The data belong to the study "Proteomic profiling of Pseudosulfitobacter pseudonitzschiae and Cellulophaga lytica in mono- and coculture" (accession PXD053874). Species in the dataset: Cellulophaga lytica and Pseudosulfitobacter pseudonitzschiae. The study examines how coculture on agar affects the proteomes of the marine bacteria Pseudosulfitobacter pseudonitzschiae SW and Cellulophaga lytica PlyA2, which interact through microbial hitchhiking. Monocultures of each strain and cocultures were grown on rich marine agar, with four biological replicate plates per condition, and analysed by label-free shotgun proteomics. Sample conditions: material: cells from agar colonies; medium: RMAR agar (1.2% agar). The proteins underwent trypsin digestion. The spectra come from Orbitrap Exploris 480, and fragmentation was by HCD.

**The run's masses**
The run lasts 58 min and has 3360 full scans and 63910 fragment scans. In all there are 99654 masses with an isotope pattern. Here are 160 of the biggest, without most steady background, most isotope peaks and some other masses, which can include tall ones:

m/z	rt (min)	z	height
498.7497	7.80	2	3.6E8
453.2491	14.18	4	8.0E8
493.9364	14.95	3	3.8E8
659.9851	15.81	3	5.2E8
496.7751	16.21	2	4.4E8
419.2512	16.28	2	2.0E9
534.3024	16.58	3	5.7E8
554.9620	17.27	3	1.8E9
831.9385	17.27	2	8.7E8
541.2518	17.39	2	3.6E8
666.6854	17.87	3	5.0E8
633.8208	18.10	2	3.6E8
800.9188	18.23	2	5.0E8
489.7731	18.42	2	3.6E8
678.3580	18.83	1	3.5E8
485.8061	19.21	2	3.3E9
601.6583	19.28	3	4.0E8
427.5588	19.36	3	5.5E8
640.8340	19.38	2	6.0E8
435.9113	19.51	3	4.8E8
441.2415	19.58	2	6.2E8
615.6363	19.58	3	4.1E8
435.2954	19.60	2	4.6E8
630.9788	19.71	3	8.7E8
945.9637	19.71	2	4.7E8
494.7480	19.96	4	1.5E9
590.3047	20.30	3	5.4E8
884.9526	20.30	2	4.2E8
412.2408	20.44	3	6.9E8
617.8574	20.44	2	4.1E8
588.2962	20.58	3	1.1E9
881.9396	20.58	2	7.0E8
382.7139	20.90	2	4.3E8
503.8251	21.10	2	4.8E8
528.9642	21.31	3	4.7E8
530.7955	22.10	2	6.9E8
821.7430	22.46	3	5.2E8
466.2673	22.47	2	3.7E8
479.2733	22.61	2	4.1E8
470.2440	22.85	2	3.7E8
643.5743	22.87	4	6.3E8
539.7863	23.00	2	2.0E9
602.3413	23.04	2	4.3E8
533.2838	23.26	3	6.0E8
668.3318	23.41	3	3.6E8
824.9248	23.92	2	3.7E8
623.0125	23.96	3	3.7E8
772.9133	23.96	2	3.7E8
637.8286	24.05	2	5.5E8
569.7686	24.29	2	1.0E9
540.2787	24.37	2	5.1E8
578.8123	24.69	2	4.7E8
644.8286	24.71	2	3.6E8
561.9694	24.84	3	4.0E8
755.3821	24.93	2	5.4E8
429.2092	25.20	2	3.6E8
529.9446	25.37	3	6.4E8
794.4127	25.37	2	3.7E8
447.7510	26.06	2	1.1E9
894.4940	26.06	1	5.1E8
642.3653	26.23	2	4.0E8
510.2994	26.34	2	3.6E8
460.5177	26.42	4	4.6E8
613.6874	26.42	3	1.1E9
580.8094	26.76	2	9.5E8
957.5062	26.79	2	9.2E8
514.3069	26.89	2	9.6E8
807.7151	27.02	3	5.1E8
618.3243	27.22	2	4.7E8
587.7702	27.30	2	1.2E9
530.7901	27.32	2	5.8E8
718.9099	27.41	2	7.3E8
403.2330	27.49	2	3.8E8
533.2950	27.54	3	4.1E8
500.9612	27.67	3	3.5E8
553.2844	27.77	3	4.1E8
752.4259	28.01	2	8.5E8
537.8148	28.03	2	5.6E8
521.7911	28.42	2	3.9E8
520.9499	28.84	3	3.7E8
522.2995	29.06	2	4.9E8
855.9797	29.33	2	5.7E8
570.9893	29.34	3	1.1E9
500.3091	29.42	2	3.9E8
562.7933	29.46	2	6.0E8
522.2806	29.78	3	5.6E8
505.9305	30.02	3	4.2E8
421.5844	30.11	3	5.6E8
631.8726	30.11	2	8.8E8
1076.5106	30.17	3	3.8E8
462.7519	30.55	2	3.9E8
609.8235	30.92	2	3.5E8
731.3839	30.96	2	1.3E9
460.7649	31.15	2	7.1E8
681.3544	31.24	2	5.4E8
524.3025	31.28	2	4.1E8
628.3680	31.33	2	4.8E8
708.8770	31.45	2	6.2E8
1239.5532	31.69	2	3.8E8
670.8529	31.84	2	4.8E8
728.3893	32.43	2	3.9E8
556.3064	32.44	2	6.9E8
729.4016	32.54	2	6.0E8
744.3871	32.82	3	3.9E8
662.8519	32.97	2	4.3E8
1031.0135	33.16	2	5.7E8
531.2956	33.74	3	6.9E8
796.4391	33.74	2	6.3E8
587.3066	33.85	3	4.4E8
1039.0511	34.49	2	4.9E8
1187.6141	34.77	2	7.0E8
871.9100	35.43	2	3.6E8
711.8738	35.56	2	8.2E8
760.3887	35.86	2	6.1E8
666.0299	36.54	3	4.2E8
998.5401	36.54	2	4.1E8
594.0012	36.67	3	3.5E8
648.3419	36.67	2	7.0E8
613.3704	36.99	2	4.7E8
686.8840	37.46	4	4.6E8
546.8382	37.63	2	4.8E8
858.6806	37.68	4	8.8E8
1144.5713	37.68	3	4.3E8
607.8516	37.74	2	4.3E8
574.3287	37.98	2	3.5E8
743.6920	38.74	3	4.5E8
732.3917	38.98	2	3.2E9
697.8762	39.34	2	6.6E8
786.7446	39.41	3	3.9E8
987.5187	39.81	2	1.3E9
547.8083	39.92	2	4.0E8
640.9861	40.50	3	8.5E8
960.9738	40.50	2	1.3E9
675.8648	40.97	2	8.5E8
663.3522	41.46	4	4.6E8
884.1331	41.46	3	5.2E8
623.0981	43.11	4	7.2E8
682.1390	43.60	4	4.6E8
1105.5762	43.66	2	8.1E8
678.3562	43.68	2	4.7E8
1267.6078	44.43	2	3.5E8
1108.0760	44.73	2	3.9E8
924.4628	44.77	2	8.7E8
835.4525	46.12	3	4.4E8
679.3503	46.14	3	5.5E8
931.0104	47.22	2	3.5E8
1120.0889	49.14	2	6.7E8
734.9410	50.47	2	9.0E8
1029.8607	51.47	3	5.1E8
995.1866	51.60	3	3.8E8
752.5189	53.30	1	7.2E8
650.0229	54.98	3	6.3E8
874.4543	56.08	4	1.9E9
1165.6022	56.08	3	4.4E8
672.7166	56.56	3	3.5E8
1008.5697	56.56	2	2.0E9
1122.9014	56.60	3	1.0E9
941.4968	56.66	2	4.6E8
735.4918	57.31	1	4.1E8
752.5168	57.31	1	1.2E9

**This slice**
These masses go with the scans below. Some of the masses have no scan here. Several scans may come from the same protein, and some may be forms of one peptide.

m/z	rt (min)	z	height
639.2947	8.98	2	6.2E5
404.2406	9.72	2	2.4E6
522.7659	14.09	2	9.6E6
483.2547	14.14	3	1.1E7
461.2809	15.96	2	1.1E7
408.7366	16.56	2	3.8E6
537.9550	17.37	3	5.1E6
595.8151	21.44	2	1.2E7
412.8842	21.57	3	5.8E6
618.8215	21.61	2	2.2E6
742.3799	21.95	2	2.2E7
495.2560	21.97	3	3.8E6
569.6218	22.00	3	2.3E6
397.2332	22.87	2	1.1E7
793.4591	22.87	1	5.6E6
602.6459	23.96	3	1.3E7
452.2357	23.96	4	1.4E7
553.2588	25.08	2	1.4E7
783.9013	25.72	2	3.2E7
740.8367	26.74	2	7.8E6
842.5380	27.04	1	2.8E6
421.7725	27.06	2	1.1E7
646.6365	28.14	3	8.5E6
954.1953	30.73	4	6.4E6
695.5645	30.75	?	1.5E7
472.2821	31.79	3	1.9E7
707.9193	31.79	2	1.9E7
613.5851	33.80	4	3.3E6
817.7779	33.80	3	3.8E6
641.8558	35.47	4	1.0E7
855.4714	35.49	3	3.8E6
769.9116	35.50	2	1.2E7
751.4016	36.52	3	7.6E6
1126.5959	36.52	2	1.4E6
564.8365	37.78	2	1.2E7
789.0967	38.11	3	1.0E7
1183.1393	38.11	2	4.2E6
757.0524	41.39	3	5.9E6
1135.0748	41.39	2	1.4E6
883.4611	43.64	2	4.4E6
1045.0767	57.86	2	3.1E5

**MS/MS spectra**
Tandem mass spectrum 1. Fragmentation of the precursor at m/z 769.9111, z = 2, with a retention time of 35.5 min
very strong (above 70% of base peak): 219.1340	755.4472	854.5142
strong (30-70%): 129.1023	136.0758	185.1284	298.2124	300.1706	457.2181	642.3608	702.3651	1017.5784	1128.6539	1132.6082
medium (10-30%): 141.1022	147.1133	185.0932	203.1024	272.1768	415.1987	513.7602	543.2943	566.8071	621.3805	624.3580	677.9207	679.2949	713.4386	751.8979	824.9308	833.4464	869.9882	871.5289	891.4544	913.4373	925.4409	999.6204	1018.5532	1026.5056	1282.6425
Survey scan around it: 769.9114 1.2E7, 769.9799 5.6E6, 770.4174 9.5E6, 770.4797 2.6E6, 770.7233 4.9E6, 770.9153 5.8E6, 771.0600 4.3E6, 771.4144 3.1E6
Ions assigned: y2 (219.13) | b2 (300.17) | b3 (415.20) | b4 (543.29) | b5 (642.36) | b6 (755.45) | b7 (854.51) | b8 (1017.58) | b9 (1132.61) | b9^2 (566.81) | b5-H2O (624.36) | b12-H2O^2 (702.37) | a2 (272.18) | TT-H2O internal (185.09) | TT internal (203.10) | imm Y (136.08)
Top hit: LWDKVIVYDSTTV
Confidence in the match: very high
Alternatives: none
Protein: Stress responsive alpha-beta barrel domain-containing protein (Celly_1816, F0RC05)

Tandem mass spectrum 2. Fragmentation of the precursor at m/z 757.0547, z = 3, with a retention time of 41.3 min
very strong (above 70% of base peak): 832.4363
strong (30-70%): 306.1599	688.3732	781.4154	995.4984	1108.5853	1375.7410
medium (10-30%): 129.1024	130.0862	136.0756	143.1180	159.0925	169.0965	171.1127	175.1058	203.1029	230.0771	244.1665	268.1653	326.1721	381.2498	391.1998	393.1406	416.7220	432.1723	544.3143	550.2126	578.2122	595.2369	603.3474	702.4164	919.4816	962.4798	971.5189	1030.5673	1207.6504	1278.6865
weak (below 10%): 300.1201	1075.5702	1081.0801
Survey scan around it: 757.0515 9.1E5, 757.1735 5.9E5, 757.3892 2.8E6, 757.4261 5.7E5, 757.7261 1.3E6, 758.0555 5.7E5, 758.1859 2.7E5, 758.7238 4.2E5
Ions assigned: y2 (306.16) | y7 (832.44) | y7^2 (416.72) | y8 (995.50) | y9 (1108.59) | y10 (1207.65) | y11 (1278.69) | y12 (1375.74) | y12^2 (688.37) | y13^2 (781.42) | y15^2 (919.48) | b2 (203.10) | b4 (432.17) | b5 (595.24) | b3-H2O (300.12) | b5-NH3 (578.21) | a2 (175.11) | AV-CO internal (143.12) | PA internal (169.10) | AV internal (171.11) | DN internal (230.08) | PAV internal (268.17) | PAVL internal (381.25) | NYI internal (391.20) | DNY internal (393.14) | PAVLY internal (544.31) | imm Y (136.08) | imm W (159.09)
Top hit: TTDNYIWPAVLYPVSKDMR
Confidence in the match: very high
Alternatives: none
Protein: Glyceraldehyde-3-phosphate dehydrogenase (NADP(+)) (Celly_2751, F0RAZ1)

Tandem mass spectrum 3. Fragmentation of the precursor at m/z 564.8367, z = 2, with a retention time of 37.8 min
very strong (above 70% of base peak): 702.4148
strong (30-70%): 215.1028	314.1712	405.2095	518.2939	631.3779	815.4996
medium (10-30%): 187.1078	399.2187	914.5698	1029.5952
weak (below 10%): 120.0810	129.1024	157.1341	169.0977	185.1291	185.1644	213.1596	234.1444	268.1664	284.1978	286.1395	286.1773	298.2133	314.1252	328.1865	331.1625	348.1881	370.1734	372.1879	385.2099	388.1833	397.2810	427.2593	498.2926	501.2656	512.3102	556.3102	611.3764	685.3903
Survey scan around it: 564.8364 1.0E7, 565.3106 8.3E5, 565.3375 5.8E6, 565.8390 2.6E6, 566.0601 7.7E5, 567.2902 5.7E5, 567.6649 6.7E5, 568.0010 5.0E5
Ions assigned: y2 (234.14) | y3 (348.19) | y4 (405.21) | y5 (518.29) | y6 (631.38) | y7 (702.41) | y8 (815.50) | y9 (914.57) | y10 (1029.60) | b2 (215.10) | b3 (314.17) | b4 (427.26) | b5 (498.29) | b6 (611.38) | y1-H2O (129.10) | y3-NH3 (331.16) | y4-NH3 (388.18) | y5-NH3 (501.27) | y7-NH3 (685.39) | a2 (187.11) | a3 (286.18) | LA-CO internal (157.13) | LA internal (185.13) | VL-CO internal (185.16) | VL internal (213.16) | VLA internal (284.20) | LAL internal (298.21) | DVL internal (328.19) | IGNS internal (372.19) | VLAL internal (397.28)
Top hit: VDVLALIGNSK
Confidence in the match: very high
Alternatives: none
Protein: Glyceraldehyde-3-phosphate dehydrogenase (NADP(+)) (Celly_2751, F0RAZ1)

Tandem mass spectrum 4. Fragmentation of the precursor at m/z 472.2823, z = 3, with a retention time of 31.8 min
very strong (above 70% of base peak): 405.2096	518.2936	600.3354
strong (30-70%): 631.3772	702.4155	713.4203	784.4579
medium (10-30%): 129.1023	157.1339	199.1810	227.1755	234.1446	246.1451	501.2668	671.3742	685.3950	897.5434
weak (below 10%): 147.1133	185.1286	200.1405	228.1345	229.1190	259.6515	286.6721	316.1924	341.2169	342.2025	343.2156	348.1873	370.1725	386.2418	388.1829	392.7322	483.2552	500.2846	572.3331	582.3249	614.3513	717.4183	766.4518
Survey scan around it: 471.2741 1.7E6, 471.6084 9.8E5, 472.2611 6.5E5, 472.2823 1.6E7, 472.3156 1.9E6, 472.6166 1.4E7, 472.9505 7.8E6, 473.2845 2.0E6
Compared with scan 3, this peptide measures about 286.17 Da heavier. Shared peaks include that scan's y2, y3, y4, y5, y6 and y7. Moved by the same mass: that scan's b2 to 501.27 (b5 here), b3 to 600.34 (b6 here), b4 to 713.42 (b7 here), b5 to 784.46 (b8 here), b6 to 897.54 (b9 here).
Ions assigned: y1 (147.11) | y2 (234.14) | y3 (348.19) | y4 (405.21) | y5 (518.29) | y5^2 (259.65) | y6 (631.38) | y6^2 (316.19) | y7 (702.42) | b4 (386.24) | b5 (501.27) | b6 (600.34) | b7 (713.42) | b8 (784.46) | b8^2 (392.73) | b9 (897.54) | y1-H2O (129.10) | y4-NH3 (388.18) | y5-H2O (500.28) | y6-NH3 (614.35) | y7-NH3 (685.40) | b5-H2O (483.26) | b6-H2O (582.32) | b8-H2O (766.45) | LA-CO internal (157.13) | LA internal (185.13) | LI-CO internal (199.18) | LI internal (227.18)
Top hit: TGKVDVLALIGNSK
Confidence in the match: very high
Alternatives: none
Protein: Glyceraldehyde-3-phosphate dehydrogenase (NADP(+)) (Celly_2751, F0RAZ1)

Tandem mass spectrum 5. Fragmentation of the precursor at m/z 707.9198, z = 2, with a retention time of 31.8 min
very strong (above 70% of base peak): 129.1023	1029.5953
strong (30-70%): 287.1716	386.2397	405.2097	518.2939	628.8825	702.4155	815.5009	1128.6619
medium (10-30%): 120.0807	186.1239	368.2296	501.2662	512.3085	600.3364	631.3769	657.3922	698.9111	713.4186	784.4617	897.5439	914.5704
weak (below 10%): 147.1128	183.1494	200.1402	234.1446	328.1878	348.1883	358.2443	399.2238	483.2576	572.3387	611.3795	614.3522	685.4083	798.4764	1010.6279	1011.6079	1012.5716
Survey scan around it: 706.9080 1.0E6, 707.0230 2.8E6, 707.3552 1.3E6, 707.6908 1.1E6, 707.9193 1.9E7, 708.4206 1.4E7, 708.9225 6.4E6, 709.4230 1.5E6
The same neutral mass as scan 4, in a different charge state and at about the same time. Recurring here: that scan's b9, y1, y2, y3, y4, y5, y6 and y7.
Ions assigned: y1 (147.11) | y2 (234.14) | y3 (348.19) | y4 (405.21) | y5 (518.29) | y6 (631.38) | y7 (702.42) | y8 (815.50) | y9 (914.57) | y10 (1029.60) | y11 (1128.66) | y12^2 (628.88) | y13^2 (657.39) | b3 (287.17) | b4 (386.24) | b5 (501.27) | b6 (600.34) | b7 (713.42) | b8 (784.46) | b9 (897.54) | b10 (1010.63) | y1-H2O (129.10) | y6-NH3 (614.35) | y8-NH3 (798.48) | y10-NH3 (1012.57) | b4-H2O (368.23) | b5-H2O (483.26) | a4 (358.24) | a6 (572.34) | precursor-H2O^2 (698.91) | GK internal (186.12) | DVL internal (328.19) | DVLA internal (399.22)
Top hit: TGKVDVLALIGNSK
Confidence in the match: very high
Alternatives: none
Protein: Glyceraldehyde-3-phosphate dehydrogenase (NADP(+)) (Celly_2751, F0RAZ1)

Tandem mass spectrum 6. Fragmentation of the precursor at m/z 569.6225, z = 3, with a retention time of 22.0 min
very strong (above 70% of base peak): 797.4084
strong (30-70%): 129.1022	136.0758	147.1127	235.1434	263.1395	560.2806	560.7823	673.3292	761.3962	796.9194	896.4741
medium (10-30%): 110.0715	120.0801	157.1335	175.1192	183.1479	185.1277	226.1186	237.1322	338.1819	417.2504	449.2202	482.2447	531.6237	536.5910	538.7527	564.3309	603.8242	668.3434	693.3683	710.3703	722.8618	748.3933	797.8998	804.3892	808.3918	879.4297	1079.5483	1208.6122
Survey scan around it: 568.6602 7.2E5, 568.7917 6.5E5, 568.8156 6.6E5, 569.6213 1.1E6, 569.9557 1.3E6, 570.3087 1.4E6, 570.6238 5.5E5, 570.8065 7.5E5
Ions assigned: y1 (175.12) | y3 (417.25) | y4 (564.33) | y5 (693.37) | y6 (808.39) | y7 (879.43) | y9 (1079.55) | y11^2 (673.33) | y11^3 (449.22) | y12^2 (722.86) | y12^3 (482.24) | y13^2 (804.39) | b2 (263.14) | y5-H2O^2 (338.18) | a2 (235.14) | IA-CO internal (157.13) | IA internal (185.13) | imm H (110.07) | imm F (120.08) | imm Y (136.08)
Top hit: VYVHESIADEFNKR
Confidence in the match: very high
Alternatives: none
Protein: Glyceraldehyde-3-phosphate dehydrogenase (NADP(+)) (Celly_2751, F0RAZ1)

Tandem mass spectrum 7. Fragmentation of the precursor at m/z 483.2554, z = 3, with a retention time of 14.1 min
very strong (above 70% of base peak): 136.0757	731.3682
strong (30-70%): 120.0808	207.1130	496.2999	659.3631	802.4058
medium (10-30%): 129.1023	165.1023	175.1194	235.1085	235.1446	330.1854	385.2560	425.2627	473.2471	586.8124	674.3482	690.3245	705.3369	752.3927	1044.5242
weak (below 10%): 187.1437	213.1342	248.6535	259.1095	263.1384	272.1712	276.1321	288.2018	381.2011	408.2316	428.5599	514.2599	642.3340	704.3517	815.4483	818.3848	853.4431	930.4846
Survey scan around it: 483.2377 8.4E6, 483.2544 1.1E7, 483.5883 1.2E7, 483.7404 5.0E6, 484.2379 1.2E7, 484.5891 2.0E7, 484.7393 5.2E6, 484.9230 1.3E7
Ions assigned: y1 (175.12) | y2 (288.20) | y3 (425.26) | y3^2 (213.13) | y4 (496.30) | y4^2 (248.65) | y5 (659.36) | y5^2 (330.19) | y7 (815.45) | y7^2 (408.23) | y8 (930.48) | y9 (1044.52) | y10^2 (586.81) | b2 (276.13) | b6 (690.32) | y5-NH3 (642.33) | b2-NH3 (259.11) | VY-CO internal (235.14) | VY internal (263.14) | imm F (120.08) | imm Y (136.08)
Top hit: FQKNDGVYAHIR
Confidence in the match: very high
Alternatives: none
Protein: Glyceraldehyde-3-phosphate dehydrogenase (NADP(+)) (Celly_2751, F0RAZ1)
Probable co-eluting peptide: YAGSSDLPR/2 at m/z 483.24, with b2 (235.11) | y2 (272.17) | y3 (385.26) | y6 (674.35) | y7 (731.37) | y8 (802.41)

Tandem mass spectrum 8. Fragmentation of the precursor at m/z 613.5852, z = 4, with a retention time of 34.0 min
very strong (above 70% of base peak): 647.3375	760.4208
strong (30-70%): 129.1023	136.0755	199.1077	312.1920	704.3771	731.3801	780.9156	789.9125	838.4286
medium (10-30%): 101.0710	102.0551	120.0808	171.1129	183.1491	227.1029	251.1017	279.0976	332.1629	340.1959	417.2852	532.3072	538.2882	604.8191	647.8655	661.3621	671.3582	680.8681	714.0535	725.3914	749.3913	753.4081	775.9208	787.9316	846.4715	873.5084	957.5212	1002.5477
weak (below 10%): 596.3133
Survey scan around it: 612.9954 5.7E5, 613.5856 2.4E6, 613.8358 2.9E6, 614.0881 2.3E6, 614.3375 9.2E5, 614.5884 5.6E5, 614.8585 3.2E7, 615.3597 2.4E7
Ions assigned: y4 (417.29) | y5 (532.31) | y6 (647.34) | y7 (760.42) | y8 (873.51) | y9 (1002.55) | y14^2 (787.93) | y17^2 (957.52) | y19^3 (714.05) | b2 (199.11) | b3 (312.19) | b5 (538.29) | b7 (749.39) | b11^2 (604.82) | b12^2 (661.36) | b13^2 (725.39) | b14^2 (789.91) | y1-H2O (129.10) | b7-H2O (731.38) | a2 (171.11) | PE internal (227.10) | PAY internal (332.16) | PNK internal (340.20) | imm Q (101.07) | imm E (102.06) | imm Y (136.08)
Top hit: TPLPEPNKPAYIQELIDDAKAK
Confidence in the match: very high
Alternatives: none
Protein: Glyceraldehyde-3-phosphate dehydrogenase (NADP(+)) (Celly_2751, F0RAZ1)

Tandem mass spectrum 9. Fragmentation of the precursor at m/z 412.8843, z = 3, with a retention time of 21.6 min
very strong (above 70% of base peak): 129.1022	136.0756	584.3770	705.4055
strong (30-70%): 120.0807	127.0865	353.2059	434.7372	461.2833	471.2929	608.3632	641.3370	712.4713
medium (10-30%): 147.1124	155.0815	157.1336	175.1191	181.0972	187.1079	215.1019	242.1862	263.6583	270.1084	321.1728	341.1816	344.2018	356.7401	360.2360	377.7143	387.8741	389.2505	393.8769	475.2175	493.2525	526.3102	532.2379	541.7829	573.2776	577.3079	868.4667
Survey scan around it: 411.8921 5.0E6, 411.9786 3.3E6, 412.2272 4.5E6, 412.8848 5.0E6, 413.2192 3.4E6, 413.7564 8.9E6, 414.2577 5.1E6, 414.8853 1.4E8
Ions assigned: y1 (147.11) | y3 (360.24) | y4 (461.28) | y6 (705.41) | y6^2 (353.21) | y7 (868.47) | y7^2 (434.74) | y9^2 (541.78) | y10^3 (393.88) | b2 (155.08) | b3 (270.11) | b5 (532.24) | y1-H2O (129.10) | y6-H2O^2 (344.20) | a2 (127.09) | DV-CO internal (187.11) | DV internal (215.10) | PDVY internal (475.22) | imm F (120.08) | imm Y (136.08)
Top hit: GPDVYPFTGRK
Confidence in the match: very high
Alternatives: none
Protein: Glyceraldehyde-3-phosphate dehydrogenase (NADP(+)) (Celly_2751, F0RAZ1)

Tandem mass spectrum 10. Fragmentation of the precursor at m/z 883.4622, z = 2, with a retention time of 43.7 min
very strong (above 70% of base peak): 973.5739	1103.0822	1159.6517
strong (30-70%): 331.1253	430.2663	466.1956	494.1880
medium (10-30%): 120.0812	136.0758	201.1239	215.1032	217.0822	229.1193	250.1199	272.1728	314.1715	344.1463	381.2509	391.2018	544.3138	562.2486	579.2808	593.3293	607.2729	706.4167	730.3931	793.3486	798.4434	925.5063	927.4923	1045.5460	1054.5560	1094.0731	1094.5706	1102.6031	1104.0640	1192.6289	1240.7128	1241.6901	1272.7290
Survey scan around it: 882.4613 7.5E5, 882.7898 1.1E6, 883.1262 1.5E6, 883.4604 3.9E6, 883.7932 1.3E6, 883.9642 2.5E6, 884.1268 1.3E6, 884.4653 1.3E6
Ions assigned: y4 (430.27) | y5 (593.33) | y6 (706.42) | y9 (973.57) | y10 (1159.65) | y11 (1272.73) | b2 (217.08) | b3 (331.13) | b4 (494.19) | b5 (607.27) | b6 (793.35) | a4 (466.20) | a5 (579.28) | PAVL internal (381.25) | PAVLY internal (544.31) | imm Y (136.08)
Top hit: TDNYIWPAVLYPVSK
Confidence in the match: very high
Alternatives: none
Protein: Glyceraldehyde-3-phosphate dehydrogenase (NADP(+)) (Celly_2751, F0RAZ1)

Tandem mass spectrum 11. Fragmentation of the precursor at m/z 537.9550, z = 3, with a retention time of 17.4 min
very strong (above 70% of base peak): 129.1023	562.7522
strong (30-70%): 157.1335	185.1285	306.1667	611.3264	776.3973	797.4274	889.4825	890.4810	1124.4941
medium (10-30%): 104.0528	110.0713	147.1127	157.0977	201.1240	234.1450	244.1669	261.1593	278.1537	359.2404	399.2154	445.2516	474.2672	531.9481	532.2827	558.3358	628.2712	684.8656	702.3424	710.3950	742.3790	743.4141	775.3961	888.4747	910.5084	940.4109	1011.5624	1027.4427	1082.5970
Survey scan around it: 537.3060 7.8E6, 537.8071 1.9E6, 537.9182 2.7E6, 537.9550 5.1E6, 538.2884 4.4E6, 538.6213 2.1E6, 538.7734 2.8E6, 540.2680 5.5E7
Ions assigned: y3 (359.24) | y4 (474.27) | y5 (611.33) | y5^2 (306.17) | y6 (710.40) | y7 (797.43) | y7^2 (399.22) | y8 (910.51) | y9 (1011.56) | y10 (1082.60) | y13^2 (684.87) | y14^2 (742.38) | b7 (702.34) | precursor-H2O^3 (531.95) | precursor-NH3^3 (532.28) | imm H (110.07)
Top hit: KDSAQATLSVHDALR
Confidence in the match: very high
Alternatives: none
Protein: Glyceraldehyde-3-phosphate dehydrogenase (NADP(+)) (Celly_2751, F0RAZ1)

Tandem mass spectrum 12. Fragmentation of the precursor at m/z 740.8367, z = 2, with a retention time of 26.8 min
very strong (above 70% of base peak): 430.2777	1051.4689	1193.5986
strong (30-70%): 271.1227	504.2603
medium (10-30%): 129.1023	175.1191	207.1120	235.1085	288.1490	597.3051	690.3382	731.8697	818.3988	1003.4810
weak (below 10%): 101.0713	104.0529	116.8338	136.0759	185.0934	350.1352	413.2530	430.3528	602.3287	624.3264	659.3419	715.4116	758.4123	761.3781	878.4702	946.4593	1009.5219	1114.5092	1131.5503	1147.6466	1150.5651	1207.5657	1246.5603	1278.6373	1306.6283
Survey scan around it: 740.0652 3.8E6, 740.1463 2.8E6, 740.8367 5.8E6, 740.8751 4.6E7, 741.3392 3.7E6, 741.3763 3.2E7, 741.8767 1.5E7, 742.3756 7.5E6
Ions assigned: y1 (175.12) | y4 (504.26) | y5 (690.34) | y6 (761.38) | y7 (818.40) | y8 (946.46) | y9 (1003.48) | y11 (1246.56) | b2 (235.11) | b3 (350.14) | y10-NH3 (1114.51) | a2 (207.11) | imm Q (101.07) | imm M (104.05) | imm Y (136.08)
Top hit: AYDQGQGAWPTMR
Confidence in the match: very high
Alternatives: none
Protein: Glyceraldehyde-3-phosphate dehydrogenase (NADP(+)) (Celly_2751, F0RAZ1)
Probable co-eluting peptide: MRPSMYIGDVGVR/2 at m/z 740.88, with b2 (288.15) | y4 (430.28) | y6 (602.33) | y7 (715.41) | y8 (878.47) | y9 (1009.52) | b9 (1051.47) | y11 (1193.60) | b11 (1207.57) | b12 (1306.63)

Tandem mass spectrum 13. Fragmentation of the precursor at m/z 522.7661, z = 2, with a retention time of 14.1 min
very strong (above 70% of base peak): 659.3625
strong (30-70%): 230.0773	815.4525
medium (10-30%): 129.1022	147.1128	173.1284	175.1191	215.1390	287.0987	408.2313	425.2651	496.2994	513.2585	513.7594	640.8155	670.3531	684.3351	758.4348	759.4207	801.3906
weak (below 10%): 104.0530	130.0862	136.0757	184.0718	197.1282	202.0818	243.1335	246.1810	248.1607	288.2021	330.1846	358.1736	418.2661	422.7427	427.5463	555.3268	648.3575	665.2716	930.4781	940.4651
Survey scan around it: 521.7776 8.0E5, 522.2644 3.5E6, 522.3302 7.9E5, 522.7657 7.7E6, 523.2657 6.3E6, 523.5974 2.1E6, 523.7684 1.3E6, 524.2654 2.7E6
Relative to scan 7, the neutral mass is about 403.23 Da lighter. Recurring here: scan 7's y2, y3, y4, y5, y5^2, y7, y7^2 and y8. Shifted by that mass: scan 7's b6 to 287.10 (b3 here).
Ions assigned: y1 (175.12) | y2 (288.20) | y3 (425.27) | y4 (496.30) | y5 (659.36) | y5^2 (330.18) | y6 (758.43) | y7 (815.45) | y7^2 (408.23) | y8 (930.48) | b2 (230.08) | b3 (287.10) | a2 (202.08) | precursor-H2O^2 (513.76) | imm Y (136.08)
Top hit: NDGVYAHIR
Confidence in the match: very high
Alternatives: none
Protein: Glyceraldehyde-3-phosphate dehydrogenase (NADP(+)) (Celly_2751, F0RAZ1)
Probable co-eluting peptide: ELMDHGITK/2 at m/z 522.26, with y1 (147.11) | b2 (243.13) | y2 (248.16) | y4 (418.27) | y5 (555.33) | y6 (670.35) | y7 (801.39)

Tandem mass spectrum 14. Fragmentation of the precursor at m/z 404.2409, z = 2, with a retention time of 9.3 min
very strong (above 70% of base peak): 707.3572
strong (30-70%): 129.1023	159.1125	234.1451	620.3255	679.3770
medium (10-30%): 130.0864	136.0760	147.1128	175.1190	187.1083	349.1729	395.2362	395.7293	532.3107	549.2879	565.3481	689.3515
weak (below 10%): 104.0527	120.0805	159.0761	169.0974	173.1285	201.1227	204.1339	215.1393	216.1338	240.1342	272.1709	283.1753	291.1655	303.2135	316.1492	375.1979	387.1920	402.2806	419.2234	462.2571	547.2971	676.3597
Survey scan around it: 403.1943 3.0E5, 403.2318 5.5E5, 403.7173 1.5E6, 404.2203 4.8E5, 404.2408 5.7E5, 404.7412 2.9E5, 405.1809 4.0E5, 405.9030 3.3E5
Ions assigned: y1 (147.11) | y2 (234.15) | y4 (419.22) | y5 (532.31) | y6 (679.38) | y1-H2O (129.10) | y1-NH3 (130.09) | y2-H2O (216.13) | precursor-H2O^2 (395.24) | precursor-NH3^2 (395.73) | imm F (120.08)
Top hit: KFLNASK
Confidence in the match: very high
Alternatives: none
Protein: Stress responsive alpha-beta barrel domain-containing protein (Celly_1816, F0RC05)
Probable co-eluting peptide: VSASIDSK/2 at m/z 403.72, with b2 (187.11) | y3 (349.17) | y4 (462.26) | y5 (549.29) | y6 (620.33) | y7 (707.36)

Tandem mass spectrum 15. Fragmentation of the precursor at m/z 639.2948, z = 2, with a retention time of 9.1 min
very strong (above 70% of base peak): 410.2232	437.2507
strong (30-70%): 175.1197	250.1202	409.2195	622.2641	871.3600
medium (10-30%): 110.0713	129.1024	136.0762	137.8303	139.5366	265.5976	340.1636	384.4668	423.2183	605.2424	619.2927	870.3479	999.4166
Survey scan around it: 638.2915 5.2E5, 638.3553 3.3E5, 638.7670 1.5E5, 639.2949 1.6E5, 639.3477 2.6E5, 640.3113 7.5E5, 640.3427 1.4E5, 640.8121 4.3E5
Ions assigned: none made
Top hit: not identified

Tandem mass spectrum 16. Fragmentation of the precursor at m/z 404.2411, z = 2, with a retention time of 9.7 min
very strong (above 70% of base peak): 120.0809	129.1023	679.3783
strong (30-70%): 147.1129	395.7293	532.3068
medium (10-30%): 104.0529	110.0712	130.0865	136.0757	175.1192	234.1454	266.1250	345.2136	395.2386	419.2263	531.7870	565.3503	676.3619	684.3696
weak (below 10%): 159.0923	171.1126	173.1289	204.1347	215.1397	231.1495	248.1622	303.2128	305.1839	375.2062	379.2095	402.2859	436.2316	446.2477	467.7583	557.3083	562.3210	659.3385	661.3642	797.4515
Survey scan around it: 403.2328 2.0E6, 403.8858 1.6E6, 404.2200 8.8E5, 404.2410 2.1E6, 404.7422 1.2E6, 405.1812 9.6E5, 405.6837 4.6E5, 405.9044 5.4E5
Same precursor as scan 14 and at about the same time. The peaks in common include scan 14's y1, y2, y4, y5 and y6.
Ions assigned: y1 (147.11) | y2 (234.15) | y3 (305.18) | y4 (419.23) | y5 (532.31) | y6 (679.38) | b6 (661.36) | y1-H2O (129.10) | y1-NH3 (130.09) | b5-NH3 (557.31) | precursor-H2O^2 (395.24) | precursor-NH3^2 (395.73) | FLN internal (375.21) | imm F (120.08)
Top hit: KFLNASK
Confidence in the match: very high
Alternatives: none
Protein: Stress responsive alpha-beta barrel domain-containing protein (Celly_1816, F0RC05)

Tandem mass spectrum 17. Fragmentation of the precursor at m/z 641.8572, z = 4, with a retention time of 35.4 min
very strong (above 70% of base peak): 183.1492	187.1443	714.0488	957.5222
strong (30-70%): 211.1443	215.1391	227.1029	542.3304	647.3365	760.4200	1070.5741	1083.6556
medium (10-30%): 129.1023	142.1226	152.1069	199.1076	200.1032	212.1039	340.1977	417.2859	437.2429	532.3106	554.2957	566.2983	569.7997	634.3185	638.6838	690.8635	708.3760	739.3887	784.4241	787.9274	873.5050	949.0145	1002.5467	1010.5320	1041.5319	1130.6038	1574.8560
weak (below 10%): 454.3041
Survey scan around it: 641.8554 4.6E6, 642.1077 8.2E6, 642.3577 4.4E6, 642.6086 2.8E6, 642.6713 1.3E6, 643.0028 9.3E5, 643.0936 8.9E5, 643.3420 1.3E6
Against scan 8, the neutral mass is about 113.09 Da heavier. Recurring here: scan 8's y5, y6, y7, y8, y9, y14^2, y17^2 and y19^3.
Ions assigned: y4 (417.29) | y5 (532.31) | y6 (647.34) | y7 (760.42) | y8 (873.51) | y9 (1002.55) | y10 (1130.60) | y14 (1574.86) | y14^2 (787.93) | y17^2 (957.52) | y17^3 (638.68) | y19^2 (1070.57) | y19^3 (714.05) | b2 (215.14) | y1-H2O (129.10) | y17-NH3^2 (949.01) | a2 (187.14) | PL-CO internal (183.15) | TP internal (199.11) | PL internal (211.14) | PN internal (212.10) | PE internal (227.10) | PNK internal (340.20) | PLPE internal (437.24) | PEPNK internal (566.30)
Top hit: LTPLPEPNKPAYIQELIDDAKAK
Confidence in the match: very high
Alternatives: none
Protein: Glyceraldehyde-3-phosphate dehydrogenase (NADP(+)) (Celly_2751, F0RAZ1)

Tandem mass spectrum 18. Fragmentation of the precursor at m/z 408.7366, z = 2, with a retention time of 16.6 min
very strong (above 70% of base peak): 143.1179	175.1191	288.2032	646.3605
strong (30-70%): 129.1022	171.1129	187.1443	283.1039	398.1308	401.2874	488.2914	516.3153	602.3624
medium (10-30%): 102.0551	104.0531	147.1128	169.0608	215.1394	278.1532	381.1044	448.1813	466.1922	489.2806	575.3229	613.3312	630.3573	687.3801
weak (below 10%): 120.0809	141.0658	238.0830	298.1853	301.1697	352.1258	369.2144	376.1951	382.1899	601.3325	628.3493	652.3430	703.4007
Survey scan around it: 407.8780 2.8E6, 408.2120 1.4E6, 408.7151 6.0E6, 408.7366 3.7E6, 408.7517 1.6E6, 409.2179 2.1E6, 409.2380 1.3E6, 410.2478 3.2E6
Ions assigned: y1 (147.11) | y2 (278.15) | y4 (488.29) | y5 (575.32) | y6 (646.36) | b2 (171.11) | y1-H2O (129.10) | y6-H2O (628.35) | b7-H2O (652.34) | a2 (143.12) | ASPI internal (369.21) | imm M (104.05)
Top hit: AVASPIMK
Confidence in the match: high
Alternatives: none
Protein: Glyceraldehyde-3-phosphate dehydrogenase (NADP(+)) (Celly_2751, F0RAZ1)
Probable co-eluting peptide: EGNDLLR/2 at m/z 408.71, with y1 (175.12) | y2 (288.20) | y3 (401.29) | y4 (516.32) | y5 (630.36) | y6 (687.38)

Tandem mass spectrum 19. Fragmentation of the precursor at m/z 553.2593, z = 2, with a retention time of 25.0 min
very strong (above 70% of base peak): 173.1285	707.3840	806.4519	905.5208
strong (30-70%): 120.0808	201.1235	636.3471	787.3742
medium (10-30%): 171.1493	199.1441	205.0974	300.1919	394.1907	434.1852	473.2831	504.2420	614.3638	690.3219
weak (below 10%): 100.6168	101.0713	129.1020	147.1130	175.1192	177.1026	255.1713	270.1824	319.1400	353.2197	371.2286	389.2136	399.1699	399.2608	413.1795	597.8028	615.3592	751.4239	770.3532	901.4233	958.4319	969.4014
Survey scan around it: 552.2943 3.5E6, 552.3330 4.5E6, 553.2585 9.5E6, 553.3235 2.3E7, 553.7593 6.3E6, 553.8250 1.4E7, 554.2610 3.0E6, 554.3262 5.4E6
Ions assigned: y1 (147.11) | y4 (389.21) | y5 (504.24) | y6 (690.32) | y7 (787.37) | y7^2 (394.19) | y8 (901.42) | y9 (958.43) | b2 (205.10) | b3 (319.14) | y1-H2O (129.10) | y2-NH3 (201.12) | y7-NH3 (770.35) | b4-NH3 (399.17) | a2 (177.10) | imm F (120.08)
Top hit: FGNPWDNGAK
Confidence in the match: very high
Alternatives: none
Protein: Glyceraldehyde-3-phosphate dehydrogenase (NADP(+)) (Celly_2751, F0RAZ1)

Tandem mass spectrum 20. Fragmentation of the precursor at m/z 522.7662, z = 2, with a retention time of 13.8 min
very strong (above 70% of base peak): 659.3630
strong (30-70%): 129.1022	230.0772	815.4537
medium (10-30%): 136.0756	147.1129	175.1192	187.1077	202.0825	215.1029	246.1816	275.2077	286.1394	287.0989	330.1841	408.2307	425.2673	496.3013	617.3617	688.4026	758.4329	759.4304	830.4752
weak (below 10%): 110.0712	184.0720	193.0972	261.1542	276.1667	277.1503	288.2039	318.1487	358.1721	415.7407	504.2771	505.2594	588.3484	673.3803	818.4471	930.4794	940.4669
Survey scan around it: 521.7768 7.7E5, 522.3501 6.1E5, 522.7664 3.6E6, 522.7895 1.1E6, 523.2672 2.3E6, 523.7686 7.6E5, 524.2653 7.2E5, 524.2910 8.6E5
Same precursor as scan 13 and at about the same time. Shared peaks include that scan's y3, y4, y5, y5^2, y6, y7, y7^2 and y8.
Ions assigned: y1 (175.12) | y2 (288.20) | y3 (425.27) | y4 (496.30) | y5 (659.36) | y5^2 (330.18) | y6 (758.43) | y7 (815.45) | y7^2 (408.23) | y8 (930.48) | b2 (230.08) | b3 (287.10) | a2 (202.08) | imm H (110.07) | imm Y (136.08)
Top hit: NDGVYAHIR
Confidence in the match: very high
Alternatives: none
Protein: Glyceraldehyde-3-phosphate dehydrogenase (NADP(+)) (Celly_2751, F0RAZ1)

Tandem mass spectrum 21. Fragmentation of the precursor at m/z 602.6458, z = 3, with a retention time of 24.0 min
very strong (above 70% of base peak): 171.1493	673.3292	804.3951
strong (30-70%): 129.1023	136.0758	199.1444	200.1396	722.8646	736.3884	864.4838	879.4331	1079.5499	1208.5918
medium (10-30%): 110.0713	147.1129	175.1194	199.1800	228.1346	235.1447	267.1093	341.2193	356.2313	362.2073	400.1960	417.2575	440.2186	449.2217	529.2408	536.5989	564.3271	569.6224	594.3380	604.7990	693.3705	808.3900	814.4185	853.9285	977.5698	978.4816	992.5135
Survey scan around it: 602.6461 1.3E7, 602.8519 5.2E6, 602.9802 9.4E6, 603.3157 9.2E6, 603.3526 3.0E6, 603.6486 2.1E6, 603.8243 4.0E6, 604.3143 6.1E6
Against scan 6, this peptide measures about 99.07 Da heavier. Recurring here: that scan's y4, y5, y6, y7, y9, y11^2, y12^2 and y13^2. Shifted by that mass: scan 6's b2 to 362.21 (b3 here).
Ions assigned: y1 (175.12) | y3 (417.26) | y4 (564.33) | y5 (693.37) | y6 (808.39) | y7 (879.43) | y7^2 (440.22) | y8 (992.51) | y9 (1079.55) | y10 (1208.59) | y10^2 (604.80) | y11^2 (673.33) | y12^2 (722.86) | y13^2 (804.40) | y13^3 (536.60) | y14^2 (853.93) | y14^3 (569.62) | b2 (199.14) | b3 (362.21) | a2 (171.15) | HE internal (267.11) | YVH internal (400.20) | YVHE internal (529.24) | imm H (110.07) | imm Y (136.08)
Top hit: VVYVHESIADEFNKR
Confidence in the match: very high
Alternatives: none
Protein: Glyceraldehyde-3-phosphate dehydrogenase (NADP(+)) (Celly_2751, F0RAZ1)

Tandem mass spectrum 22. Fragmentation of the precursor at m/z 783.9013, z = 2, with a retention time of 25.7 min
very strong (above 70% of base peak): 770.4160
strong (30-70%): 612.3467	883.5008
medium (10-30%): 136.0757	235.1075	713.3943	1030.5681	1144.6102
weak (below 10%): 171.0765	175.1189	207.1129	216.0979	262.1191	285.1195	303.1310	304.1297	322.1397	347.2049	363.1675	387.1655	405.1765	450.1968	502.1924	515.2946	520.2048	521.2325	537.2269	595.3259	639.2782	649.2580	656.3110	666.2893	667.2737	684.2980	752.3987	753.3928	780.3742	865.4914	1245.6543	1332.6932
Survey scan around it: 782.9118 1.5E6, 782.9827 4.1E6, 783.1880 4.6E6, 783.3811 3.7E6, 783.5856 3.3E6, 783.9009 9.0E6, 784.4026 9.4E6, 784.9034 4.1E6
Ions assigned: y1 (175.12) | y3 (347.20) | y5 (515.29) | y6 (612.35) | y7 (713.39) | y8 (770.42) | y9 (883.50) | y10 (1030.57) | y11 (1144.61) | y12 (1245.65) | y13 (1332.69) | b2 (235.11) | b3 (322.14) | b5 (537.23) | b6 (684.30) | y6-NH3 (595.33) | y8-H2O (752.40) | y8-NH3 (753.39) | y9-H2O (865.49) | b3-H2O (304.13) | b4-H2O (405.18) | b5-NH3 (520.20) | b6-H2O (666.29) | b6-NH3 (667.27) | a2 (207.11) | TN internal (216.10) | NF internal (262.12) | STN-H2O internal (285.12) | STN internal (303.13) | TNF internal (363.17) | STNF internal (450.20) | imm Y (136.08)
Top hit: YASTNFIGTPPAATR
Confidence in the match: very high
Alternatives: none
Protein: Stress responsive alpha-beta barrel domain-containing protein (Celly_1816, F0RC05)

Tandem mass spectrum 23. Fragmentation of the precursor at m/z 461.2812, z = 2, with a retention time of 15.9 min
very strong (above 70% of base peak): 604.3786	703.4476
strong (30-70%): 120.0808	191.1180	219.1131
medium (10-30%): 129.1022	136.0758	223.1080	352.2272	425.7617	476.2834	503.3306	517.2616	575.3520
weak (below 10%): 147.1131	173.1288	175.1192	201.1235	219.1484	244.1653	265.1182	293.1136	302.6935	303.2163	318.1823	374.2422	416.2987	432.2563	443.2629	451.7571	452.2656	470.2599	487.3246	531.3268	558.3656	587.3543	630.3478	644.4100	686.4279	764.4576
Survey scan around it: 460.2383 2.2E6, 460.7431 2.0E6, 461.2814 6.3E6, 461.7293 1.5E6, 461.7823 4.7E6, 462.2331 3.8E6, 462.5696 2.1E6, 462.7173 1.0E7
Ions assigned: y1 (147.11) | y2 (303.22) | y3 (416.30) | y4 (503.33) | y5 (604.38) | y5^2 (302.69) | y6 (703.45) | y6^2 (352.23) | y7^2 (425.76) | b2 (219.11) | b3 (318.18) | y1-H2O (129.10) | y5-NH3 (587.35) | a2 (191.12) | VT-CO internal (173.13) | VT internal (201.12) | imm F (120.08)
Top hit: AFVTSLRK
Confidence in the match: very high
Alternatives: none
Protein: Stress responsive alpha-beta barrel domain-containing protein (Celly_1816, F0RC05)

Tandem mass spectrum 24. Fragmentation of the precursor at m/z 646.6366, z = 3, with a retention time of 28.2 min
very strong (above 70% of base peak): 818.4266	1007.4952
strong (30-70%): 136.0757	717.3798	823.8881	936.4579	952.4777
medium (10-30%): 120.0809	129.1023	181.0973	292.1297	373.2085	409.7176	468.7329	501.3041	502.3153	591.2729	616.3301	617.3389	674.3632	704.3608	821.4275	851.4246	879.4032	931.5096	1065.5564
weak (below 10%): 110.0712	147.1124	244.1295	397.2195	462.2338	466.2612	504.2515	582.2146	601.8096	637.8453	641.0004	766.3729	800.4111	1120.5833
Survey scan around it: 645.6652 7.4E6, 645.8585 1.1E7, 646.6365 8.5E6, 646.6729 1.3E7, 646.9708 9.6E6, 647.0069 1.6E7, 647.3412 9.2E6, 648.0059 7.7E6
Ions assigned: y4 (462.23) | y5 (591.27) | y6 (704.36) | y7 (851.42) | y8 (952.48) | y9 (1065.56) | y10^2 (601.81) | y13^2 (766.37) | y14^2 (823.89) | b2 (292.13) | y15-NH3^2 (879.40) | imm H (110.07) | imm F (120.08) | imm Y (136.08)
Top hit: YQDEEAHLTFIEESAR
Confidence in the match: very high
Alternatives: none
Protein: Stress responsive alpha-beta barrel domain-containing protein (Celly_1816, F0RC05)

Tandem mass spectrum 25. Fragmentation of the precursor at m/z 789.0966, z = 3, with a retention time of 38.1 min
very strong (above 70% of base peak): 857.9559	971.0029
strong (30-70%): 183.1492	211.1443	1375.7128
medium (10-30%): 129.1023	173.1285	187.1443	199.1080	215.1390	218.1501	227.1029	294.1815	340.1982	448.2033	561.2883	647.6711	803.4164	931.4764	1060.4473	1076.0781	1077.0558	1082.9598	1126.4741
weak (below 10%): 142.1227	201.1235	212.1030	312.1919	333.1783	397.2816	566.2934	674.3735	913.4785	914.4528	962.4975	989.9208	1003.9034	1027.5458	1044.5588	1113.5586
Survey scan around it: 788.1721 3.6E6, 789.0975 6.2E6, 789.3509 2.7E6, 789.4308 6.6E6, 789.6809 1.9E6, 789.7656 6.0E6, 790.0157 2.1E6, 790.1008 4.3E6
Compared with scan 17, the neutral mass is about 199.13 Da lighter. The peaks in common include that scan's b2. Shifted by that mass: scan 17's y4 to 218.15 (y2 here), y5 to 333.18 (y3 here), y6 to 448.20 (y4 here), y7 to 561.29 (y5 here), y8 to 674.37 (y6 here).
Ions assigned: y2 (218.15) | y3 (333.18) | y4 (448.20) | y5 (561.29) | y6 (674.37) | y7 (803.42) | y8 (931.48) | y9 (1044.56) | y12 (1375.71) | y15^2 (857.96) | y17^2 (971.00) | y18^2 (1027.55) | y19^2 (1076.08) | b2 (215.14) | b3 (312.19) | y1-H2O (129.10) | y2-NH3 (201.12) | y8-NH3 (914.45) | y17-NH3^2 (962.50) | b3-H2O (294.18) | a2 (187.14) | PL-CO internal (183.15) | TP internal (199.11) | PL internal (211.14) | PN internal (212.10) | PE internal (227.10) | PNK internal (340.20) | PEPNK internal (566.29)
Top hit: LTPLPEPNKPAYIQELIDDAK
Confidence in the match: very high
Alternatives: none
Protein: Glyceraldehyde-3-phosphate dehydrogenase (NADP(+)) (Celly_2751, F0RAZ1)

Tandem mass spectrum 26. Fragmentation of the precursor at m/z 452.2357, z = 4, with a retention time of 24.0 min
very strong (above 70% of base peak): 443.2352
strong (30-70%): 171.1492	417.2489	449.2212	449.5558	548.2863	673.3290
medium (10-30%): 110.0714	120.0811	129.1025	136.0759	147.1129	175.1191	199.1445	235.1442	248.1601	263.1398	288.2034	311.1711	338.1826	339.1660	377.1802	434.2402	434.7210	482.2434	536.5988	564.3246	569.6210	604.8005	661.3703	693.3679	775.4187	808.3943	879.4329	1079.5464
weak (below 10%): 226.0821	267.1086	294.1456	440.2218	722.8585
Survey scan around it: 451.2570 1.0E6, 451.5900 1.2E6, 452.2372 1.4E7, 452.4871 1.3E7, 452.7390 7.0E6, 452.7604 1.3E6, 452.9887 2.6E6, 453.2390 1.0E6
The same neutral mass as scan 21, at another charge and at about the same time. Shared peaks include scan 21's y7, y7^2, y9, y10^2, y11^2, y12^2, y13^3 and y14^3.
Ions assigned: y1 (175.12) | y4 (564.32) | y5 (693.37) | y6 (808.39) | y7 (879.43) | y7^2 (440.22) | y9 (1079.55) | y10^2 (604.80) | y11^2 (673.33) | y11^3 (449.22) | y12^2 (722.86) | y12^3 (482.24) | y13^3 (536.60) | y14^3 (569.62) | b2 (199.14) | y5-H2O^2 (338.18) | a2 (171.15) | VY-CO internal (235.14) | VY internal (263.14) | HE internal (267.11) | imm H (110.07) | imm F (120.08) | imm Y (136.08) | y11^3 13C (449.56)
Top hit: VVYVHESIADEFNKR
Confidence in the match: very high
Alternatives: none
Protein: Glyceraldehyde-3-phosphate dehydrogenase (NADP(+)) (Celly_2751, F0RAZ1)

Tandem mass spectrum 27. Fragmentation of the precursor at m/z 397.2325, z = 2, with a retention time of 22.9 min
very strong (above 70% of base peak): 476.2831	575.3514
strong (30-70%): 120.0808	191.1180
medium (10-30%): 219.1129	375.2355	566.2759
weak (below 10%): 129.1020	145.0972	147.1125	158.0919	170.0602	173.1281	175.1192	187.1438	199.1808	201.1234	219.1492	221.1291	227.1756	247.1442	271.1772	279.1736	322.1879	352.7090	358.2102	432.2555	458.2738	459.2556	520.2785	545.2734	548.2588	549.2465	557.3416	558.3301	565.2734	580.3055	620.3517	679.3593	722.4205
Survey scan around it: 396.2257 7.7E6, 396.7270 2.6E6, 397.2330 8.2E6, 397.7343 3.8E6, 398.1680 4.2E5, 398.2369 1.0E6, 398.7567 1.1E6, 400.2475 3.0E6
Against scan 23, the neutral mass is about 128.10 Da lighter. Recurring here: that scan's b2. Moved by the same mass: scan 23's y2 to 175.12 (y1 here), y4 to 375.24 (y3 here), y5 to 476.28 (y4 here), y6 to 575.35 (y5 here).
Ions assigned: y1 (175.12) | y3 (375.24) | y4 (476.28) | y5 (575.35) | y6 (722.42) | b2 (219.11) | y1-NH3 (158.09) | y2-NH3 (271.18) | y3-NH3 (358.21) | y4-H2O (458.27) | y4-NH3 (459.26) | y5-H2O (557.34) | y5-NH3 (558.33) | y5-H2O^2 (279.17) | y6-H2O^2 (352.71) | a2 (191.12) | VT-CO internal (173.13) | VT internal (201.12) | FV-CO internal (219.15) | FV internal (247.14) | imm F (120.08)
Top hit: AFVTSLR
Confidence in the match: very high
Alternatives: none
Protein: Stress responsive alpha-beta barrel domain-containing protein (Celly_1816, F0RC05)

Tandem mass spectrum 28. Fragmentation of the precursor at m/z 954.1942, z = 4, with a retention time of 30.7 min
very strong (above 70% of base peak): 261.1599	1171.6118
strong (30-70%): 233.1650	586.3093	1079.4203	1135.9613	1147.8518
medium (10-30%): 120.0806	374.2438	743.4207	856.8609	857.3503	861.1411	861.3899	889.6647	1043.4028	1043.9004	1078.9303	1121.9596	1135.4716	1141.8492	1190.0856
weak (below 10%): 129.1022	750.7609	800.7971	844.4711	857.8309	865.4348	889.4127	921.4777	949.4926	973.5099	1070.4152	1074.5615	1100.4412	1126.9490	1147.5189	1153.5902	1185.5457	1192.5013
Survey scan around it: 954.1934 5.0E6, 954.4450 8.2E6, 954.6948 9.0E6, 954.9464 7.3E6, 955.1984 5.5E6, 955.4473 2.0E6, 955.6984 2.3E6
Ions assigned: none made
Top hit: no confident match

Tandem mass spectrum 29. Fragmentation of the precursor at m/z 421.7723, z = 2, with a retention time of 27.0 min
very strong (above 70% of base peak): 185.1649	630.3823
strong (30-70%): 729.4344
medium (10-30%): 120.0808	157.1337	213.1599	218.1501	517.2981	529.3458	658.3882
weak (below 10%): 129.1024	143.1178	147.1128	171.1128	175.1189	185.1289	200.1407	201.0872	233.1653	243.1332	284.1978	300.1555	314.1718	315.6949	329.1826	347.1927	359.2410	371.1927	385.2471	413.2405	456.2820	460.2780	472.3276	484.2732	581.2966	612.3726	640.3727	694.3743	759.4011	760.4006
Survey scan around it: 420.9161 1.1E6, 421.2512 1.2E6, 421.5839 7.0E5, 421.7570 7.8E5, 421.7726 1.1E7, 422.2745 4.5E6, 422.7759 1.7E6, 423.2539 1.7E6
Ions assigned: y1 (147.11) | y2 (218.15) | y3 (347.19) | y4 (460.28) | y5 (517.30) | y6 (630.38) | y6^2 (315.69) | b2 (213.16) | y1-H2O (129.10) | y2-H2O (200.14) | y3-H2O (329.18) | y6-H2O (612.37) | a2 (185.16) | LG-CO internal (143.12) | LG internal (171.11) | EA internal (201.09) | LE internal (243.13) | LGL internal (284.20) | GLE internal (300.16) | LEA internal (314.17) | GLEA internal (371.19) | LGLE internal (413.24)
Top hit: LVLGLEAK
Confidence in the match: very high
Alternatives: none
Protein: Glyceraldehyde-3-phosphate dehydrogenase (NADP(+)) (Celly_2751, F0RAZ1)

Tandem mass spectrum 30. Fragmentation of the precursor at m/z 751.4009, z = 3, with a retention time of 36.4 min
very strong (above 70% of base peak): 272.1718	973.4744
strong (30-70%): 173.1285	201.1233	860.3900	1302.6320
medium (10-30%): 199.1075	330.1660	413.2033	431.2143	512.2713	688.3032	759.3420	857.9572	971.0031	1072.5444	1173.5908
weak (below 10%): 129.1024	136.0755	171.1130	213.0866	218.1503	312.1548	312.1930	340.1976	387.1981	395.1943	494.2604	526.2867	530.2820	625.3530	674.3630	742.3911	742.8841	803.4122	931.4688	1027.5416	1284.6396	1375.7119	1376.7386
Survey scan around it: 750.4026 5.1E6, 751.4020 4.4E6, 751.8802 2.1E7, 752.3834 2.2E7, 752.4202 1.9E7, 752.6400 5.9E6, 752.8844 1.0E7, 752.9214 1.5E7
Against scan 25, this peptide measures about 113.09 Da lighter. The peaks in common include that scan's y2, y6, y7, y8, y12, y15^2, y17^2 and y18^2. Moved by the same mass: that scan's b3 to 199.11 (b2 here).
Ions assigned: y2 (218.15) | y6 (674.36) | y7 (803.41) | y8 (931.47) | y12 (1375.71) | y15^2 (857.96) | y17^2 (971.00) | y18^2 (1027.54) | b2 (199.11) | b3 (312.19) | y1-H2O (129.10) | y2-NH3 (201.12) | a2 (171.11) | imm Y (136.08)
Top hit: TPLPEPNKPAYIQELIDDAK
Confidence in the match: high
Alternatives: none
Protein: Glyceraldehyde-3-phosphate dehydrogenase (NADP(+)) (Celly_2751, F0RAZ1)

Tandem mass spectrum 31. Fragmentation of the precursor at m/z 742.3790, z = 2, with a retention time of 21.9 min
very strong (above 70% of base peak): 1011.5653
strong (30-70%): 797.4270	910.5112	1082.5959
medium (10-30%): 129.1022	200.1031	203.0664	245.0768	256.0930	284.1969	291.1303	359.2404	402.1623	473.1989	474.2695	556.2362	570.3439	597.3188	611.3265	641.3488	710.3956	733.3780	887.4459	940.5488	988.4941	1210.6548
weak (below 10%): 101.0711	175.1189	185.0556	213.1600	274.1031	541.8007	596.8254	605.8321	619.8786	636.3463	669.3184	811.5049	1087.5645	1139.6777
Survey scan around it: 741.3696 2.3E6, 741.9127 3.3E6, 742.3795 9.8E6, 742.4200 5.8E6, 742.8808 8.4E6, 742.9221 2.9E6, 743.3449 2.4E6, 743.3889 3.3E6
Compared with scan 11, this peptide measures about 128.10 Da lighter. The peaks in common include scan 11's y3, y4, y5, y6, y7, y8, y9 and y10.
Ions assigned: y1 (175.12) | y3 (359.24) | y4 (474.27) | y5 (611.33) | y6 (710.40) | y7 (797.43) | y8 (910.51) | y9 (1011.57) | y10 (1082.60) | y10^2 (541.80) | y11 (1210.65) | y11^2 (605.83) | y12^2 (641.35) | b2 (203.07) | b3 (274.10) | b4 (402.16) | b5 (473.20) | y11-H2O^2 (596.83) | y11-NH3^2 (597.32) | b2-H2O (185.06) | b3-H2O (256.09) | b6-H2O (556.24) | b7-H2O (669.32) | precursor-H2O^2 (733.38) | AQ internal (200.10) | imm Q (101.07)
Top hit: DSAQATLSVHDALR
Confidence in the match: very high
Alternatives: none
Protein: Glyceraldehyde-3-phosphate dehydrogenase (NADP(+)) (Celly_2751, F0RAZ1)

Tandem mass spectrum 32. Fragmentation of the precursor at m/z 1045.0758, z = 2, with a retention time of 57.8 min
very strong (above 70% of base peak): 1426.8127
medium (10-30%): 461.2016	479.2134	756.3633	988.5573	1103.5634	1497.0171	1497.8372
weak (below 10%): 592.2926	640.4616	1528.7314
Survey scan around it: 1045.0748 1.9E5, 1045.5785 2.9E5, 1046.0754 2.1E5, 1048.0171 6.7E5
Ions assigned: y8 (988.56) | y12 (1426.81) | y13 (1497.84) | b4 (479.21) | b5 (592.29) | b4-H2O (461.20)
Top hit: DVYTLAPLIDTLVNLVC[+71.0371]R
Confidence in the match: low
Alternatives: none
Protein: Glyceraldehyde-3-phosphate dehydrogenase (NADP(+)) (Celly_2751, F0RAZ1), if the peptide is right

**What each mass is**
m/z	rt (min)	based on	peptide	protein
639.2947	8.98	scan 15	unlabelled	-
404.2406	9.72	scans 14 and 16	KFLNASK	Stress responsive alpha-beta barrel domain-containing protein (F0RC05)
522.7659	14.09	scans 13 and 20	NDGVYAHIR	Glyceraldehyde-3-phosphate dehydrogenase (NADP(+)) (F0RAZ1)
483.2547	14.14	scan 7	FQKNDGVYAHIR	Glyceraldehyde-3-phosphate dehydrogenase (NADP(+)) (F0RAZ1)
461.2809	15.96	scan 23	AFVTSLRK	Stress responsive alpha-beta barrel domain-containing protein (F0RC05)
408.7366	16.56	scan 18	AVASPIMK	Glyceraldehyde-3-phosphate dehydrogenase (NADP(+)) (F0RAZ1)
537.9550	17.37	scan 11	KDSAQATLSVHDALR	Glyceraldehyde-3-phosphate dehydrogenase (NADP(+)) (F0RAZ1)
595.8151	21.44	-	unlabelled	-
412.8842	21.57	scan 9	GPDVYPFTGRK	Glyceraldehyde-3-phosphate dehydrogenase (NADP(+)) (F0RAZ1)
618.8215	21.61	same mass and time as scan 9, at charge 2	GPDVYPFTGRK	Glyceraldehyde-3-phosphate dehydrogenase (NADP(+)) (F0RAZ1)
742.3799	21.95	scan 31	DSAQATLSVHDALR	Glyceraldehyde-3-phosphate dehydrogenase (NADP(+)) (F0RAZ1)
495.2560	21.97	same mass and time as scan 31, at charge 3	DSAQATLSVHDALR	Glyceraldehyde-3-phosphate dehydrogenase (NADP(+)) (F0RAZ1)
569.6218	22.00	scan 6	VYVHESIADEFNKR	Glyceraldehyde-3-phosphate dehydrogenase (NADP(+)) (F0RAZ1)
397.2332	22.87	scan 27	AFVTSLR	Stress responsive alpha-beta barrel domain-containing protein (F0RC05)
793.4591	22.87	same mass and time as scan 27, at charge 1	AFVTSLR	Stress responsive alpha-beta barrel domain-containing protein (F0RC05)
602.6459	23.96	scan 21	VVYVHESIADEFNKR	Glyceraldehyde-3-phosphate dehydrogenase (NADP(+)) (F0RAZ1)
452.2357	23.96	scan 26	VVYVHESIADEFNKR	Glyceraldehyde-3-phosphate dehydrogenase (NADP(+)) (F0RAZ1)
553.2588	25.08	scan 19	FGNPWDNGAK	Glyceraldehyde-3-phosphate dehydrogenase (NADP(+)) (F0RAZ1)
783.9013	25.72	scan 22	YASTNFIGTPPAATR	Stress responsive alpha-beta barrel domain-containing protein (F0RC05)
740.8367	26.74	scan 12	AYDQGQGAWPTMR	Glyceraldehyde-3-phosphate dehydrogenase (NADP(+)) (F0RAZ1)
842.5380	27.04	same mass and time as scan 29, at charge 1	LVLGLEAK	Glyceraldehyde-3-phosphate dehydrogenase (NADP(+)) (F0RAZ1)
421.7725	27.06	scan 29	LVLGLEAK	Glyceraldehyde-3-phosphate dehydrogenase (NADP(+)) (F0RAZ1)
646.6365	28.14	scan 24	YQDEEAHLTFIEESAR	Stress responsive alpha-beta barrel domain-containing protein (F0RC05)
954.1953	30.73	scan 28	unlabelled	-
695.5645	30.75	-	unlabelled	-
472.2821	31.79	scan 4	TGKVDVLALIGNSK	Glyceraldehyde-3-phosphate dehydrogenase (NADP(+)) (F0RAZ1)
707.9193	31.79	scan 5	TGKVDVLALIGNSK	Glyceraldehyde-3-phosphate dehydrogenase (NADP(+)) (F0RAZ1)
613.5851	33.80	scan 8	TPLPEPNKPAYIQELIDDAKAK	Glyceraldehyde-3-phosphate dehydrogenase (NADP(+)) (F0RAZ1)
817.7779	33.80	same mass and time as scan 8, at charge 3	TPLPEPNKPAYIQELIDDAKAK	Glyceraldehyde-3-phosphate dehydrogenase (NADP(+)) (F0RAZ1)
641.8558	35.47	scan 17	LTPLPEPNKPAYIQELIDDAKAK	Glyceraldehyde-3-phosphate dehydrogenase (NADP(+)) (F0RAZ1)
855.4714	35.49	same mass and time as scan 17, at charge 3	LTPLPEPNKPAYIQELIDDAKAK	Glyceraldehyde-3-phosphate dehydrogenase (NADP(+)) (F0RAZ1)
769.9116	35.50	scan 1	LWDKVIVYDSTTV	Stress responsive alpha-beta barrel domain-containing protein (F0RC05)
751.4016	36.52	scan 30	TPLPEPNKPAYIQELIDDAK	Glyceraldehyde-3-phosphate dehydrogenase (NADP(+)) (F0RAZ1)
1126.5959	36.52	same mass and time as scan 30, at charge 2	TPLPEPNKPAYIQELIDDAK	Glyceraldehyde-3-phosphate dehydrogenase (NADP(+)) (F0RAZ1)
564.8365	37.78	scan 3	VDVLALIGNSK	Glyceraldehyde-3-phosphate dehydrogenase (NADP(+)) (F0RAZ1)
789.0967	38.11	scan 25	LTPLPEPNKPAYIQELIDDAK	Glyceraldehyde-3-phosphate dehydrogenase (NADP(+)) (F0RAZ1)
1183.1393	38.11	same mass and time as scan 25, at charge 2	LTPLPEPNKPAYIQELIDDAK	Glyceraldehyde-3-phosphate dehydrogenase (NADP(+)) (F0RAZ1)
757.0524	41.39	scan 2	TTDNYIWPAVLYPVSKDMR	Glyceraldehyde-3-phosphate dehydrogenase (NADP(+)) (F0RAZ1)
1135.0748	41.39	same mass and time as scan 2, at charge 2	TTDNYIWPAVLYPVSKDMR	Glyceraldehyde-3-phosphate dehydrogenase (NADP(+)) (F0RAZ1)
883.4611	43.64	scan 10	TDNYIWPAVLYPVSK	Glyceraldehyde-3-phosphate dehydrogenase (NADP(+)) (F0RAZ1)
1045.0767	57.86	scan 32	DVYTLAPLIDTLVNLVC[+71.0371]R (uncertain)	Glyceraldehyde-3-phosphate dehydrogenase (NADP(+)) (F0RAZ1), if the peptide is right

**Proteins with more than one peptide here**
- Scans 1, 14, 16, 22, 23, 24 and 27: 6 peptides of Stress responsive alpha-beta barrel domain-containing protein (Celly_1816, F0RC05). These scans cover residues 29-57 and 81-109 of its 109 residues.
- Scans 2, 3, 4, 5, 6, 7, 8, 9, 10, 11, 12, 13, 17, 18, 19, 20, 21, 25, 26, 29, 30 and 31: 19 peptides of Glyceraldehyde-3-phosphate dehydrogenase (NADP(+)) (Celly_2751, F0RAZ1). These scans cover residues 73-85, 150-161, 232-253, 270-277, 312-326, 336-368, 380-398 and 466-490 of its 528 residues. Scan 32 may belong here too.